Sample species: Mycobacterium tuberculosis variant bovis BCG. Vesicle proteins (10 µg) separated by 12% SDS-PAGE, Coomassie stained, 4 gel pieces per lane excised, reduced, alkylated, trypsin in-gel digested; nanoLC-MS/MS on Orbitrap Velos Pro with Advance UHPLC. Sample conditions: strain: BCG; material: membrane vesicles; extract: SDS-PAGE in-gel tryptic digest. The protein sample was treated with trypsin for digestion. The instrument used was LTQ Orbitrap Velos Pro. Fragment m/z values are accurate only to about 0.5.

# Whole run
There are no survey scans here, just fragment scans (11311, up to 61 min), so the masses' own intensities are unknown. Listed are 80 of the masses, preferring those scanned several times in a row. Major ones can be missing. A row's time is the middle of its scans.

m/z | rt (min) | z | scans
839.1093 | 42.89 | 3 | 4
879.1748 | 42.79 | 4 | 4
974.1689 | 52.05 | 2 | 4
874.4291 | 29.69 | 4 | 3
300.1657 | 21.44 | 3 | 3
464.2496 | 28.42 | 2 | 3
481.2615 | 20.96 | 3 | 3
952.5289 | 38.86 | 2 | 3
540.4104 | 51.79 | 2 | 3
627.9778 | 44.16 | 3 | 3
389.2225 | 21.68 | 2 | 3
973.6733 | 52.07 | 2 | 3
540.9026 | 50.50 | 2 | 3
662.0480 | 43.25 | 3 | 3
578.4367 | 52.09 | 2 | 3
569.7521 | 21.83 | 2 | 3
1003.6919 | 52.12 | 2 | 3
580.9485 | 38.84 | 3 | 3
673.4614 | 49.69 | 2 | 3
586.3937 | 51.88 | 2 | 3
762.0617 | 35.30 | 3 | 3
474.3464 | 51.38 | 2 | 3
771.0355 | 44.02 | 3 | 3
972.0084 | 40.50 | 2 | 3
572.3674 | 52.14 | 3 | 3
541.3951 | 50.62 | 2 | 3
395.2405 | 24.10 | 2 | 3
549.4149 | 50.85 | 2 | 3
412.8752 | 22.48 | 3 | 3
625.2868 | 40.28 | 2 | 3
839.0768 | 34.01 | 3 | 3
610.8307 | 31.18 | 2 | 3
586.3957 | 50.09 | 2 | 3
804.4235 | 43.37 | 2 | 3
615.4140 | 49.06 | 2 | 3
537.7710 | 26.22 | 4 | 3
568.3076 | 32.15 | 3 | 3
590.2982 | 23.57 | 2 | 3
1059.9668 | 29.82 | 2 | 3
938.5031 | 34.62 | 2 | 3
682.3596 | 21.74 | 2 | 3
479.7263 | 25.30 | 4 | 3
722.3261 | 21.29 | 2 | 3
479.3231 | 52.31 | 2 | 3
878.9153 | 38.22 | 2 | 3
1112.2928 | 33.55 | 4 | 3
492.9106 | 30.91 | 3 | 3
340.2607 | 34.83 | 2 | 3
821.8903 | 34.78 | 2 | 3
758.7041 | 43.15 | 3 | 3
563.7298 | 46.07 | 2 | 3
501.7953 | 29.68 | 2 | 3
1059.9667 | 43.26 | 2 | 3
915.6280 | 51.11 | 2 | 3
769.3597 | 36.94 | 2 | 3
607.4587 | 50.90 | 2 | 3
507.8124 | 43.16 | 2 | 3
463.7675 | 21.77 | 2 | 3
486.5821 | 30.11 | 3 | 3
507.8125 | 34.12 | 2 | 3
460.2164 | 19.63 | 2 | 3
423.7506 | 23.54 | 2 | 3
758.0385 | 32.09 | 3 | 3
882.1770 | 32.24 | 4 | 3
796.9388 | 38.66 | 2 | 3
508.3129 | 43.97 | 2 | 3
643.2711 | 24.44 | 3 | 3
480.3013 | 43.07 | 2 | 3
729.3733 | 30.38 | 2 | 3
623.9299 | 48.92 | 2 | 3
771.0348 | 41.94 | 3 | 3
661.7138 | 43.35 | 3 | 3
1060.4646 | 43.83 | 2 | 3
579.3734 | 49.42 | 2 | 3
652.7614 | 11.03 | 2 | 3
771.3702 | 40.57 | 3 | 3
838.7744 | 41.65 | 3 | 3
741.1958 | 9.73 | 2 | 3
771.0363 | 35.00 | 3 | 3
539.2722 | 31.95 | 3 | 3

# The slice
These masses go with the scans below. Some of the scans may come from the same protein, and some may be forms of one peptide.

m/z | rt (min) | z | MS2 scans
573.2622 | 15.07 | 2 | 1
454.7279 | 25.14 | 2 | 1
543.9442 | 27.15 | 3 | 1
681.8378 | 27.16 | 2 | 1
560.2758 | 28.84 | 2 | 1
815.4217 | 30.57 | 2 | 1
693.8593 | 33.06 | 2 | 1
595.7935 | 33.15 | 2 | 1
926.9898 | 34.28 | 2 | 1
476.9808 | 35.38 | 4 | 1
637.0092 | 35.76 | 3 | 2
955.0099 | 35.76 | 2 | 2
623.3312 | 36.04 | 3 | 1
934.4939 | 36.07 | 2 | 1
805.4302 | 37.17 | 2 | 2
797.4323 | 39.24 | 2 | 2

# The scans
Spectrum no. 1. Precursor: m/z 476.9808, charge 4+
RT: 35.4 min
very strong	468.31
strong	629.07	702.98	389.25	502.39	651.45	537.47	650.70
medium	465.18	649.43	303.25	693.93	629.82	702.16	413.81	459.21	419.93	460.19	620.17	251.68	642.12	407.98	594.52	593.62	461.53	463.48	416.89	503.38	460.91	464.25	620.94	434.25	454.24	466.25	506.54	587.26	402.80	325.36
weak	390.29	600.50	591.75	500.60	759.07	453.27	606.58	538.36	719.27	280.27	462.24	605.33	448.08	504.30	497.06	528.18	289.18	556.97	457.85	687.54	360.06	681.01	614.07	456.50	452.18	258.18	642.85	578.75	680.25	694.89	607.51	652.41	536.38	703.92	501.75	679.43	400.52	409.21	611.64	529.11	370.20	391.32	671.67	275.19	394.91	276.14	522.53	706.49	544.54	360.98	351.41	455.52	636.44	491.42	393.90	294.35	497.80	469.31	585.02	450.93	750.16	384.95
Hits: unidentified

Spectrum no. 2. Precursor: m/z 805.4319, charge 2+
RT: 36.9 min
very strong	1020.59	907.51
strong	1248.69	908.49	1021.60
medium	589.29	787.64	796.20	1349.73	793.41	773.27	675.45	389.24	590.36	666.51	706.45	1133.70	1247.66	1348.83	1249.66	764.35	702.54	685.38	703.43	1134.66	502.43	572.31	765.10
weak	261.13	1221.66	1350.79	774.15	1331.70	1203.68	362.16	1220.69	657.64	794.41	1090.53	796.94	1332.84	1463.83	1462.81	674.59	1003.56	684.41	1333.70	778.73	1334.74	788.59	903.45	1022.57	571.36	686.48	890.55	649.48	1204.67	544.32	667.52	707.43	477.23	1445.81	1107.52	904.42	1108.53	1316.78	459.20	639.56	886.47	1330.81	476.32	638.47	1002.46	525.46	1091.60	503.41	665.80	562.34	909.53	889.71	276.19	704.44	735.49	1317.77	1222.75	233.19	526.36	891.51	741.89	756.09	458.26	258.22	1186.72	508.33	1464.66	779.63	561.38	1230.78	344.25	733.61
Hits:
  M[Oxidation]LTN[Deamidated]LINSGFILEK (moderate)
  M[Oxidation]LTNLIN[Deamidated]SGFILEK (very low)
From: Glutamine synthetase (glnA1, P9WN39)
Matched peaks, taking the likeliest candidate:
a2	233.19
y2-H2O	258.22
b2	261.13
y2	276.19
b3-H2O	344.25
b3	362.16
y3	389.24
b4-H2O	459.20
b4	477.23
y4	502.43
y4 isotope	503.41
a5	562.34
b5-H2O	572.31
y5	649.48
y12-H2O++	666.51
y12++ or a6	675.45
b6-H2O	685.38
b6	703.43
b6 isotope	704.44
y6	706.45
y6 isotope	707.43
y7	793.41
y7 isotope	794.41
parent-H2O++	796.20
b8-H2O	886.47
y8-NH3	890.55
y8-NH3 isotope	891.51
b8	904.42
y8	907.51
y8 isotope	908.49
y9-NH3	1003.56
y9	1020.59
y9 isotope	1021.60
b10-H2O	1090.53
b10	1108.53
y10	1133.70
y10 isotope	1134.66
b11-H2O	1203.68
b11	1221.66
b11 isotope	1222.75
y11-H2O	1230.78
y11	1248.69
y11 isotope	1249.66
b12-H2O	1316.78
y12-H2O	1331.70
y12-H2O isotope	1332.84
b12	1334.74
y12	1349.73
y12 isotope	1350.79
y13	1462.81
b13	1463.83
b13 isotope	1464.66

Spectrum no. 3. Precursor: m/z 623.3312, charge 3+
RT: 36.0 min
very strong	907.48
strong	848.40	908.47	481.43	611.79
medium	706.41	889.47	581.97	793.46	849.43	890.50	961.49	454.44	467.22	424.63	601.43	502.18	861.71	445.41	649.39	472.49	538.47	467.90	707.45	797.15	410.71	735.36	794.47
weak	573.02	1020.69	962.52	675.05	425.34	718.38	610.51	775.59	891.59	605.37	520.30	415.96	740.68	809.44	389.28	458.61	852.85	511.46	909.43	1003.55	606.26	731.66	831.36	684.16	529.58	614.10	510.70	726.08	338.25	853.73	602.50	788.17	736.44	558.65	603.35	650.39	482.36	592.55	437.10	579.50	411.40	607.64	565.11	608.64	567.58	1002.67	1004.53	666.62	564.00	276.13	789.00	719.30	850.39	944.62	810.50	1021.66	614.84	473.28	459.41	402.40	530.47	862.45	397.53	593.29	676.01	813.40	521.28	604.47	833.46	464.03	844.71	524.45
Hits:
  DKM[Dioxidation]LTNLINSGFILEK (high)
From: Glutamine synthetase (glnA1, P9WN39)
Matched peaks:
y2	276.13
y3	389.28
b7++	424.63
y8-H2O++	445.41
y8++	454.44
b8-H2O++	472.49
b8++	481.43
b4	520.30
b4 isotope	521.28
b9++	538.47
b10-H2O++	573.02
b10++	581.97
b11-H2O++	601.43
y5	649.39
y5 isotope	650.39
y12++ or b12-H2O++	675.05
y6	706.41
y6 isotope	707.45
b6-NH3	718.38
b6-NH3 isotope	719.30
b6	735.36
b6 isotope	736.44
y7	793.46
y7 isotope	794.47
b14++	797.15
b7-NH3	831.36
b7	848.40
b7 isotope	849.43
b15++	861.71
y8-H2O	889.47
y8	907.48
y8 isotope	908.47
b8	961.49
b8 isotope	962.52
y9	1020.69
y9 isotope	1021.66

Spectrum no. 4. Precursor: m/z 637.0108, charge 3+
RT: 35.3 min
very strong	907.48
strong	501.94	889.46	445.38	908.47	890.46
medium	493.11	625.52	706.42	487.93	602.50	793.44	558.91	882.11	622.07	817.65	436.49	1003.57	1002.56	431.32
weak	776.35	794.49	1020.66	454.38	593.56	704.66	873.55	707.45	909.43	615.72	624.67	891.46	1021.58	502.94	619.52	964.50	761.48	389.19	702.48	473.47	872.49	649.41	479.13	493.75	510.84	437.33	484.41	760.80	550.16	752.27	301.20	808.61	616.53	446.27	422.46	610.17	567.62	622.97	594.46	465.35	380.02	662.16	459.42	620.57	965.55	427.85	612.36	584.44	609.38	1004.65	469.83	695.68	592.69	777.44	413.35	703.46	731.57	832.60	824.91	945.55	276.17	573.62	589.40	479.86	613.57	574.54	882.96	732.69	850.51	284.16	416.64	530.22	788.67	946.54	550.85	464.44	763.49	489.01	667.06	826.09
Hits:
  [Carbamidomethyl]-DKM[Oxidation]LTNLINSGFILEK (low)
  DK[Carbamidomethyl]M[Oxidation]LTNLINSGFILEK (very low)
  D[Carbamidomethyl]KM[Oxidation]LTNLINSGFILEK (very low)
From: Glutamine synthetase (glnA1, P9WN39), if the peptide is right
Matched peaks, taking the likeliest candidate:
y2	276.17
b2-NH3	284.16
b2	301.20
y3	389.19
b7++	445.38
y8++	454.38
b8++	501.94
b9++	558.91
b10++	602.50
y5	649.41
b12++	704.66
y6	706.42
y6 isotope	707.45
b6	776.35
b6 isotope	777.44
y7	793.44
y7 isotope	794.49
b14++	817.65
b15++	882.11
b7	889.46
b7 isotope	890.46
y8	907.48
y8 isotope	908.47
b8	1002.56
y9-NH3	1003.57
y9-NH3 isotope	1004.65
y9	1020.66

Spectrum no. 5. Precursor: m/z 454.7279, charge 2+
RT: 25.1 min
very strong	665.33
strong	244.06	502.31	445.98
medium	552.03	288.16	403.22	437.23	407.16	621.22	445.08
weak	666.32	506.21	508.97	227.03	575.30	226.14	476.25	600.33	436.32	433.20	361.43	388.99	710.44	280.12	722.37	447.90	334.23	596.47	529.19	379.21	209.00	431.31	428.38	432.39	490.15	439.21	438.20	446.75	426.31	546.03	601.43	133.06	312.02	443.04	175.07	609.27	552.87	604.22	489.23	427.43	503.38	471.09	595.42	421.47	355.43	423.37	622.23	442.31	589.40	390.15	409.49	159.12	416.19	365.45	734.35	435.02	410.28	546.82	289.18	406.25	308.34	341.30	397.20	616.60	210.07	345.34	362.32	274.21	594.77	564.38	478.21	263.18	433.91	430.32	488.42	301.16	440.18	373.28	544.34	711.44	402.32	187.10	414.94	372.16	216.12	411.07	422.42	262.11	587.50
Hits:
  DQYVDLR (very high)
From: Glutamine synthetase (glnA1, P9WN39)
Matched peaks:
y1	175.07
b2-H2O	226.14
b2-NH3	227.03
b2	244.06
y2	288.16
a3	379.21
y3	403.22
b3	407.16
parent-H2O++	445.98
y4	502.31
y4 isotope	503.38
b4	506.21
b5	621.22
b5 isotope	622.23
y5	665.33
y5 isotope	666.32

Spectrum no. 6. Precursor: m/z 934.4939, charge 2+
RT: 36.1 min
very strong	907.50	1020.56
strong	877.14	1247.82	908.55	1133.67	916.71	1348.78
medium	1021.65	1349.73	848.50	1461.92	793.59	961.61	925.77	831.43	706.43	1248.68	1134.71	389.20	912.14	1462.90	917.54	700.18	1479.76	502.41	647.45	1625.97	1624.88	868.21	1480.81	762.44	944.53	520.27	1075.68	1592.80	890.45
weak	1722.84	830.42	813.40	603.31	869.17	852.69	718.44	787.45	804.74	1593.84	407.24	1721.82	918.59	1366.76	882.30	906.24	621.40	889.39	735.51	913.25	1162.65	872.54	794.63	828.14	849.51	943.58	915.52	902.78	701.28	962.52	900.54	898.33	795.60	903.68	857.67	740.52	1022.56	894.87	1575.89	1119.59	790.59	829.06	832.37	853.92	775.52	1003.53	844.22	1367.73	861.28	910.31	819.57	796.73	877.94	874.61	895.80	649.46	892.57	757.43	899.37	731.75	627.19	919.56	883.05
Same neutral mass as scan 3, in a different charge state and at about the same time. Recurring here: that scan's b4, b7, b8, y5, y6, y7, y8 and y9.
Hits:
  DKM[Dioxidation]LTNLINSGFILEK (high)
From: Glutamine synthetase (glnA1, P9WN39)
Matched peaks:
b3-H2O or y3	389.20
b3	407.24
y4	502.41
b4	520.27
b5-H2O	603.31
b5	621.40
y5	649.46
y6	706.43
b6-NH3	718.44
y7-H2O	775.52
y7	793.59
y7 isotope	794.63
b7-H2O	830.42
b7-NH3	831.43
b7-NH3 isotope	832.37
b7	848.50
b7 isotope	849.51
y15-H2O++	868.21
y15++	877.14
y8-NH3	890.45
y8	907.50
y8 isotope	908.55
parent-H2O++	925.77
b8-H2O	943.58
b8-NH3	944.53
b8	961.61
b8 isotope	962.52
y9-NH3	1003.53
y9	1020.56
y9 isotope	1021.65
b9	1075.68
y10	1133.67
y10 isotope	1134.71
b10	1162.65
y11	1247.82
y11 isotope	1248.68
y12	1348.78
y12 isotope	1349.73
b12	1366.76
b12 isotope	1367.73
y13	1461.92
y13 isotope	1462.90
b13	1479.76
b13 isotope	1480.81
b14-NH3	1575.89
b14	1592.80
b14 isotope	1593.84
y14	1624.88
y14 isotope	1625.97
b15	1721.82
b15 isotope	1722.84

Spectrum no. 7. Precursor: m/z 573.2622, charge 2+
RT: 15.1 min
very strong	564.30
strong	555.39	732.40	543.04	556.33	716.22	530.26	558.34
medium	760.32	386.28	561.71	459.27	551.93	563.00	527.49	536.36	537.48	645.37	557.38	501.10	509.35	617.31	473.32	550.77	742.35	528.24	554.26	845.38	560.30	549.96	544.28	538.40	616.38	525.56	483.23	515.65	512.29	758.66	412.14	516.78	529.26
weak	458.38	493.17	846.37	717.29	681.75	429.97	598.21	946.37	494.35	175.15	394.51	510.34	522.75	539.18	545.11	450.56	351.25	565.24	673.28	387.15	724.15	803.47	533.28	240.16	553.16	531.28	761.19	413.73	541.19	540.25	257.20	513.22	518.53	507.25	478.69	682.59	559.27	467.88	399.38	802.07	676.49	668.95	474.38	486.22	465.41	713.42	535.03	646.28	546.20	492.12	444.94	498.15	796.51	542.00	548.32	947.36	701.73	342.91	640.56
Hits:
  GAATEADGSPNR (very high)
From: Glutamine synthetase (glnA1, P9WN39)
Matched peaks:
y1	175.15
y3	386.28
y3 isotope	387.15
b5-H2O	412.14
y4	473.32
y4 isotope	474.38
b6-H2O	483.23
b6	501.10
y10++	509.35
y5-H2O	512.29
y5	530.26
y5 isotope	531.28
parent-H2O++	564.30
b7-H2O	598.21
b7	616.38
y6	645.37
y6 isotope	646.28
b8	673.28
y7	716.22
y7 isotope	717.29
b9-H2O	742.35
b9	760.32
b9 isotope	761.19
y8	845.38
y8 isotope	846.37
y9	946.37
y9 isotope	947.36

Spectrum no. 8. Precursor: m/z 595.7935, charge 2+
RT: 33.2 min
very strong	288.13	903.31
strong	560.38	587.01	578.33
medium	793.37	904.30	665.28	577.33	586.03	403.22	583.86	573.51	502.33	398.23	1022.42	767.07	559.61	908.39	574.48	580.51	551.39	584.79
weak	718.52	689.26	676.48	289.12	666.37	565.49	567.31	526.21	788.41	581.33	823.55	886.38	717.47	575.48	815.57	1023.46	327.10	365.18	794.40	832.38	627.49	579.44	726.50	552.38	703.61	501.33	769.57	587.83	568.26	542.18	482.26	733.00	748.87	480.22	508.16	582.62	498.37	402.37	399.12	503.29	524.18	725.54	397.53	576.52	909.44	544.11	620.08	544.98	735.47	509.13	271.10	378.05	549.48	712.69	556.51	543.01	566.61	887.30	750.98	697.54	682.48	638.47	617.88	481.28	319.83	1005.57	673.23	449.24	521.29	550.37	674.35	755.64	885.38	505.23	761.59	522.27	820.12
Compared with scan 5, this peptide measures about 282.13 Da heavier. Recurring here: that scan's y2, y3, y4 and y5. Shifted by that mass: scan 5's b2 to 526.21 (b5 here), b3 to 689.26 (b6 here), b4 to 788.41 (b7 here), b5 to 903.31 (b8 here).
Hits:
  APNDQYVDLR (very high)
From: Glutamine synthetase (glnA1, P9WN39)
Matched peaks:
y2-NH3	271.10
y2	288.13
b4	398.23
b4 isotope	399.12
y3	403.22
y4	502.33
y4 isotope	503.29
b5-H2O	508.16
b5	526.21
y9-H2O++	551.39
y9++	560.38
parent-H2O++	587.01
y5	665.28
y5 isotope	666.37
b6	689.26
b7	788.41
y6	793.37
y6 isotope	794.40
b8-H2O	885.38
b8-NH3	886.38
b8-NH3 isotope	887.30
b8	903.31
b8 isotope	904.30
y7	908.39
y7 isotope	909.44
y8	1022.42
y8 isotope	1023.46

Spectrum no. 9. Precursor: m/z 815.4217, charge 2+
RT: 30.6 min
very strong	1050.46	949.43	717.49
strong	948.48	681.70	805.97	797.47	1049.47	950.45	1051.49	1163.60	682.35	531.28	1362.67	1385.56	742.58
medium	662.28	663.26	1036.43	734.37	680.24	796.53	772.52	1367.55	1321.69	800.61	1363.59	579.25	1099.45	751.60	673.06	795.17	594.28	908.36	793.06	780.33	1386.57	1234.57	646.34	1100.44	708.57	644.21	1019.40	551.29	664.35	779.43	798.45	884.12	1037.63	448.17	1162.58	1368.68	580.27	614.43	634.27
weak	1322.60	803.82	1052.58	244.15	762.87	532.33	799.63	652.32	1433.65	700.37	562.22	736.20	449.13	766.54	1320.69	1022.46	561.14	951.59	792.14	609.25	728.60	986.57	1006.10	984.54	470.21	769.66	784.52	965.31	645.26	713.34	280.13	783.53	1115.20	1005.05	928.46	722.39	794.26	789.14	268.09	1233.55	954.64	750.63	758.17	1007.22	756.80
Hits:
  PVAPNDQYVDLRDK (very high)
From: Glutamine synthetase (glnA1, P9WN39)
Matched peaks:
y2-H2O	244.15
b3	268.09
y4	531.28
y4 isotope	532.33
b6	594.28
y5	646.34
y11++	681.70
y12++	717.49
b7	722.39
b13++	742.58
parent-H2O++	805.97
y7	908.36
b9	984.54
y8-NH3	1019.40
y8	1036.43
b10	1099.45
b10 isotope	1100.44
y11	1362.67
y11 isotope	1363.59
y12	1433.65

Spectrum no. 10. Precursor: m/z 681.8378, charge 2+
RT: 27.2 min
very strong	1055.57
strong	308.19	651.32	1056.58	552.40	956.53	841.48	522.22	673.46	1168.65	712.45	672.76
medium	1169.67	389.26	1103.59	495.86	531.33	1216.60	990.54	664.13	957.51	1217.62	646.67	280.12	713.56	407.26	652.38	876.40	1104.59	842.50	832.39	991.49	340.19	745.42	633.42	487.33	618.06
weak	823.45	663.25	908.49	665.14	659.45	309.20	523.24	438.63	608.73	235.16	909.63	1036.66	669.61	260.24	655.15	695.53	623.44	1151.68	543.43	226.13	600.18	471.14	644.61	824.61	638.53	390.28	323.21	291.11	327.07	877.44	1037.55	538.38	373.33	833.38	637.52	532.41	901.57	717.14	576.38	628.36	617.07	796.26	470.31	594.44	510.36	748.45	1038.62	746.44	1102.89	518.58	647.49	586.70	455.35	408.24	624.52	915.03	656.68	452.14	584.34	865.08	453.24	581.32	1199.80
Relative to scan 9, this peptide measures about 267.17 Da lighter. Shared peaks include scan 9's y4, y7 and y8. Moved by the same mass: scan 9's b6 to 327.07 (b3 here), b7 to 455.35 (b4 here), b10 to 832.39 (b7 here).
Hits:
  PNDQYVDLRDK (high)
From: Glutamine synthetase (glnA1, P9WN39)
Matched peaks:
b3	327.07
b4	455.35
y4	531.33
y4 isotope	532.41
b5-H2O	600.18
b5	618.06
y5-H2O	628.36
y10++	633.42
parent-H2O++	672.76
y6	745.42
y6 isotope	746.44
b7	832.39
b7 isotope	833.38
y7	908.49
y8	1036.66
y8 isotope	1037.55
y9	1151.68
b10	1216.60
b10 isotope	1217.62

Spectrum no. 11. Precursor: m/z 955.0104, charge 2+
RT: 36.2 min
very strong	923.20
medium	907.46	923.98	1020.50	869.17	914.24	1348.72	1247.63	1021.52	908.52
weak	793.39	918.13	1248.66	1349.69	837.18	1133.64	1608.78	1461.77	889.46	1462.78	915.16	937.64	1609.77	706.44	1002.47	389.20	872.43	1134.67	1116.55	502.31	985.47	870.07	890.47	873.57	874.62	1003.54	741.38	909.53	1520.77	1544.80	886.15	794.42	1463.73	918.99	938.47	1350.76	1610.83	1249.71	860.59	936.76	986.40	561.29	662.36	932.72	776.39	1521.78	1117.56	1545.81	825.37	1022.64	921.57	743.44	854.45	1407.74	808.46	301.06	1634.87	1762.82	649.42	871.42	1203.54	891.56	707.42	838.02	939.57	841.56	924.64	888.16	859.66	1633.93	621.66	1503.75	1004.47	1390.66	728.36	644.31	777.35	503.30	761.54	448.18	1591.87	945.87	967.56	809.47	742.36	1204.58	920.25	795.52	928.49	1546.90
Relative to scan 6, the neutral mass is about 41.03 Da heavier. Shared peaks include scan 6's y6, y7, y8, y9, y10, y11, y12 and y13. Moved by the same mass: that scan's b4 to 561.29, b5 to 662.36, b10 to 1203.54, b12 to 1407.74, b13 to 1520.77.
Hits:
  [Carbamidomethyl]-DKM[Oxidation]LTNLINSGFILEK (moderate)
  D[Carbamidomethyl]KM[Oxidation]LTNLINSGFILEK (very low)
From: Glutamine synthetase (glnA1, P9WN39)
Matched peaks, taking the likeliest candidate:
b2	301.06
y3	389.20
y4	502.31
y4 isotope	503.30
b4	561.29
b5	662.36
y6	706.44
y6 isotope	707.42
y7	793.39
y7 isotope	794.42
y15++	869.17
b7-NH3	872.43
y8	907.46
y8 isotope	908.52
b8-NH3	985.47
b8-NH3 isotope	986.40
y9	1020.50
y9 isotope	1021.52
y10	1133.64
y10 isotope	1134.67
b10	1203.54
b10 isotope	1204.58
y11	1247.63
y11 isotope	1248.66
y12	1348.72
y12 isotope	1349.69
b12	1407.74
y13	1461.77
y13 isotope	1462.78
b13	1520.77
b13 isotope	1521.78
y14	1608.78
y14 isotope	1609.77
b15	1762.82

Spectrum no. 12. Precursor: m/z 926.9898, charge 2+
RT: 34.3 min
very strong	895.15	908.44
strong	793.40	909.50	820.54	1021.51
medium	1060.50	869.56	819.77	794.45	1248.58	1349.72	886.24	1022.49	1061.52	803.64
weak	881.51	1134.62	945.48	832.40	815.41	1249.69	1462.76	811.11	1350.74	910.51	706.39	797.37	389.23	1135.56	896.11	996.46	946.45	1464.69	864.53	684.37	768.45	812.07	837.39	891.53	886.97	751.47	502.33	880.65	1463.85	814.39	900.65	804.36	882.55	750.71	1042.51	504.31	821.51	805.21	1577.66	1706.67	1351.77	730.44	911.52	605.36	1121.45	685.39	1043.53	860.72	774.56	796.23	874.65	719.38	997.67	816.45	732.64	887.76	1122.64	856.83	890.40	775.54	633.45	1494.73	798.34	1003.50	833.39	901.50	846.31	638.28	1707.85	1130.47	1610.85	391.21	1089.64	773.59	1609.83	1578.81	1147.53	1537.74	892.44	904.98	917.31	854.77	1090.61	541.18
Compared with scan 3, the neutral mass is about 15.01 Da lighter. The peaks in common include that scan's y3, y6 and y7.
Hits:
  DKM[Oxidation]LTNLIN[Deamidated]SGFILEK (very high)
From: Glutamine synthetase (glnA1, P9WN39)
Matched peaks:
y3	389.23
b3	391.21
y4	502.33
b4	504.31
b5	605.36
y6	706.39
b6	719.38
y7	793.40
y7 isotope	794.45
a7	804.36
b7-H2O	814.39
b7-NH3	815.41
b7-NH3 isotope	816.45
b7	832.40
b7 isotope	833.39
y15++	869.56
y8-H2O	890.40
y8	908.44
y8 isotope	909.50
b8	945.48
b8 isotope	946.45
y9-H2O	1003.50
y9	1021.51
y9 isotope	1022.49
b9-H2O	1042.51
b9	1060.50
b9 isotope	1061.52
b10-NH3	1130.47
y10	1134.62
y10 isotope	1135.56
b10	1147.53
y11	1248.58
y11 isotope	1249.69
y12	1349.72
y12 isotope	1350.74
y13	1462.76
y13 isotope	1463.85
b13	1464.69
y14	1609.83
y14 isotope	1610.85

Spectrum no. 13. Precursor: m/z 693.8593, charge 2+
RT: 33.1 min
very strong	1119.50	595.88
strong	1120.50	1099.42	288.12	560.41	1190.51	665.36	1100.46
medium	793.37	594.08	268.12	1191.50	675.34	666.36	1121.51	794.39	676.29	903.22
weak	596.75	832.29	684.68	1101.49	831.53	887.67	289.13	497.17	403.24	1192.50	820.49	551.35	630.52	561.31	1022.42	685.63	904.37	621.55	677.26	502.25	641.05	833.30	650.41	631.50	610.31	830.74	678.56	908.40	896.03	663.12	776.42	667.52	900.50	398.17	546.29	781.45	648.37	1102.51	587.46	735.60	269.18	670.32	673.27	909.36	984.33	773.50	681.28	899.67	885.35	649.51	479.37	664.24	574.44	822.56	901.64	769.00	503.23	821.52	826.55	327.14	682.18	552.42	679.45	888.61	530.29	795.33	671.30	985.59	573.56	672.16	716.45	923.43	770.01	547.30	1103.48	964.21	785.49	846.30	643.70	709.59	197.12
Against scan 8, this peptide measures about 196.13 Da heavier. The peaks in common include scan 8's y2, y3, y4, y5, y6, y7, y8 and y9++. Moved by the same mass: scan 8's b6 to 885.35 (b8 here), b7 to 984.33 (b9 here), b8 to 1099.42 (b10 here).
Hits:
  PVAPNDQYVDLR (very high)
From: Glutamine synthetase (glnA1, P9WN39)
Matched peaks:
b2	197.12
b3	268.12
y2	288.12
y3	403.24
y4	502.25
y9++	560.41
y10++	595.88
y5	665.36
y5 isotope	666.36
parent-H2O++	684.68
y6	793.37
y6 isotope	794.39
b8	885.35
y7	908.40
b9	984.33
y8	1022.42
b10	1099.42
b10 isotope	1100.46
y9	1119.50
y9 isotope	1120.50
y10	1190.51
y10 isotope	1191.50

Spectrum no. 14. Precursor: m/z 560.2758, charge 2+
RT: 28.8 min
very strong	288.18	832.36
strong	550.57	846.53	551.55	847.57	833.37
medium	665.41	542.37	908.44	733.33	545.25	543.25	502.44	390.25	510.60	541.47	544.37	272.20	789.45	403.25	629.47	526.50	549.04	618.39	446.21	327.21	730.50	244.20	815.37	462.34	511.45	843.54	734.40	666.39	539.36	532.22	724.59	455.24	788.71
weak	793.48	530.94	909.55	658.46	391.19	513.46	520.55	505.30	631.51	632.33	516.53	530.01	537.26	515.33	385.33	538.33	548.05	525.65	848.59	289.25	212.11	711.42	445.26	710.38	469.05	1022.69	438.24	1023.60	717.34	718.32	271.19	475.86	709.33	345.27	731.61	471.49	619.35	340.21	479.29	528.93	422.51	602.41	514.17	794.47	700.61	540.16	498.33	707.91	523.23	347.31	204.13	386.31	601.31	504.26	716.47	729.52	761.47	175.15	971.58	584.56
Compared with scan 8, this peptide measures about 71.04 Da lighter. The peaks in common include scan 8's y2, y3, y4, y5, y6 and y7. Shifted by that mass: scan 8's b4 to 327.21 (b3 here), b5 to 455.24 (b4 here), b6 to 618.39 (b5 here), b7 to 717.34 (b6 here), b8 to 832.36 (b7 here).
Hits:
  PNDQYVDLR (very high)
From: Glutamine synthetase (glnA1, P9WN39)
Matched peaks:
y1	175.15
b2	212.11
y2-NH3	271.19
y2	288.18
b3	327.21
y3	403.25
b4-NH3	438.24
b4	455.24
y4	502.44
b5-NH3	601.31
b5	618.39
b5 isotope	619.35
y5	665.41
y5 isotope	666.39
b6	717.34
y6	793.48
y6 isotope	794.47
b7-NH3	815.37
b7	832.36
b7 isotope	833.37
y7	908.44
y7 isotope	909.55

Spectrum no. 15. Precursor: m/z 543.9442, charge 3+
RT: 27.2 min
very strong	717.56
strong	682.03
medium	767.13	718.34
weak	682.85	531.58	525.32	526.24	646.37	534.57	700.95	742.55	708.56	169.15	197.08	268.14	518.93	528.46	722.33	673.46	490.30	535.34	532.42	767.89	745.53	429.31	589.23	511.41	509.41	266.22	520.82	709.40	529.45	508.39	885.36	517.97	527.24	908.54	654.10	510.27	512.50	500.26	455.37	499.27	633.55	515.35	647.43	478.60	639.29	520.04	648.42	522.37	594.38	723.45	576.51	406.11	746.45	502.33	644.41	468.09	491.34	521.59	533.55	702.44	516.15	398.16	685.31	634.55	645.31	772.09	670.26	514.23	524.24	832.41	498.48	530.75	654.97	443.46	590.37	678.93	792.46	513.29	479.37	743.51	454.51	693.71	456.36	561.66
The same neutral mass as scan 9, in a different charge state, but 3 min earlier. Recurring here: that scan's b3, b7, b13++, y5, y7, y11++ and y12++.
Hits:
  PVAPNDQYVDLRDK (very high)
From: Glutamine synthetase (glnA1, P9WN39)
Matched peaks:
a2	169.15
b2	197.08
y4++	266.22
b3	268.14
y8++	518.93
y5	646.37
y5 isotope	647.43
y11++	682.03
y12++	717.56
b7	722.33
b7 isotope	723.45
b13++	742.55
y6	745.53
y6 isotope	746.45
y13++	767.13
b8	885.36
y7	908.54

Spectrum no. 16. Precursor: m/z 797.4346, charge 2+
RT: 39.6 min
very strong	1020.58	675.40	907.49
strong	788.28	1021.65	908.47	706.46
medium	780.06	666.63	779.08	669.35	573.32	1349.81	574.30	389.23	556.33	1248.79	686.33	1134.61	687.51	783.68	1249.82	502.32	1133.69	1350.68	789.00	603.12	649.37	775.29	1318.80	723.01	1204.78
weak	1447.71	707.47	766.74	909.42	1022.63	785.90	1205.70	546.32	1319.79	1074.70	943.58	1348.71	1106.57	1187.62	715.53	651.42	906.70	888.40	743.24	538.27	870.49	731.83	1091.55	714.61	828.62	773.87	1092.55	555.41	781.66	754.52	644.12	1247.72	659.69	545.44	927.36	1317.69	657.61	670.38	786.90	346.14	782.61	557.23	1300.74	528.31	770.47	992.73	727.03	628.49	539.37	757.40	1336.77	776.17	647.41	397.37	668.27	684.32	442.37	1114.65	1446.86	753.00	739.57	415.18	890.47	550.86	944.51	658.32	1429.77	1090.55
Against scan 12, this peptide measures about 259.11 Da lighter. Recurring here: scan 12's y3, y4, y6, y8, y10, y11 and y12. Moved by the same mass: scan 12's b5 to 346.14 (b3 here), b7 to 573.32 (b5 here), b8 to 686.33 (b6 here), b10 to 888.40 (b8 here).
Hits:
  MLTNLIN[Deamidated]SGFILEK (low)
  MLTN[Deamidated]LINSGFILEK (very low)
From: Glutamine synthetase (glnA1, P9WN39)
Matched peaks, taking the likeliest candidate:
b3	346.14
y3	389.23
y4	502.32
b5-H2O	555.41
b5-NH3	556.33
b5-NH3 isotope	557.23
b5	573.32
y5	649.37
a6	658.32
b6-NH3	669.35
b6-NH3 isotope	670.38
y12++	675.40
b6	686.33
y6	706.46
y6 isotope	707.47
y13-H2O++	723.01
parent-H2O++	788.28
b8-H2O	870.49
b8	888.40
y8-H2O	890.47
y8	908.47
y8 isotope	909.42
b10	1092.55
y10	1134.61
b11-H2O	1187.62
y11	1248.79
y11 isotope	1249.82
b12-H2O	1300.74
b12	1318.80
b12 isotope	1319.79
y12	1349.81
y12 isotope	1350.68
b13-H2O	1429.77
b13	1447.71

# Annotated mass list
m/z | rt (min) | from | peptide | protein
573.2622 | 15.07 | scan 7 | GAATEADGSPNR | glnA1
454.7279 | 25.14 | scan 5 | DQYVDLR | glnA1
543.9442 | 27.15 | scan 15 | PVAPNDQYVDLRDK | glnA1
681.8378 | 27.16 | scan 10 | PNDQYVDLRDK | glnA1
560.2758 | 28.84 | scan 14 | PNDQYVDLR | glnA1
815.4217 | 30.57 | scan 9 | PVAPNDQYVDLRDK | glnA1
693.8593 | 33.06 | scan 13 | PVAPNDQYVDLR | glnA1
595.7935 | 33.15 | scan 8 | APNDQYVDLR | glnA1
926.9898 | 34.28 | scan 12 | DKM[Oxidation]LTNLIN[Deamidated]SGFILEK | glnA1
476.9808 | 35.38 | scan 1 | unknown | -
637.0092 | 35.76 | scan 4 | [Carbamidomethyl]-DKM[Oxidation]LTNLINSGFILEK (only a guess) | glnA1, if the peptide is right
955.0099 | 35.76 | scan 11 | [Carbamidomethyl]-DKM[Oxidation]LTNLINSGFILEK (site uncertain) | glnA1
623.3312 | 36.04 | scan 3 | DKM[Dioxidation]LTNLINSGFILEK | glnA1
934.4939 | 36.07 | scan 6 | DKM[Dioxidation]LTNLINSGFILEK | glnA1
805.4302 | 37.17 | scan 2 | M[Oxidation]LTN[Deamidated]LINSGFILEK (site uncertain) | glnA1
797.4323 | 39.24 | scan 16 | MLTNLIN[Deamidated]SGFILEK (site uncertain) | glnA1

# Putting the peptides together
- Scans 2, 3, 5, 6, 7, 8, 9, 10, 11, 12, 13, 14, 15 and 16: 9 peptides of Glutamine synthetase (glnA1, P9WN39). These scans cover residues 165-176 and 188-215 of its 478 residues. Scan 4 may belong here too.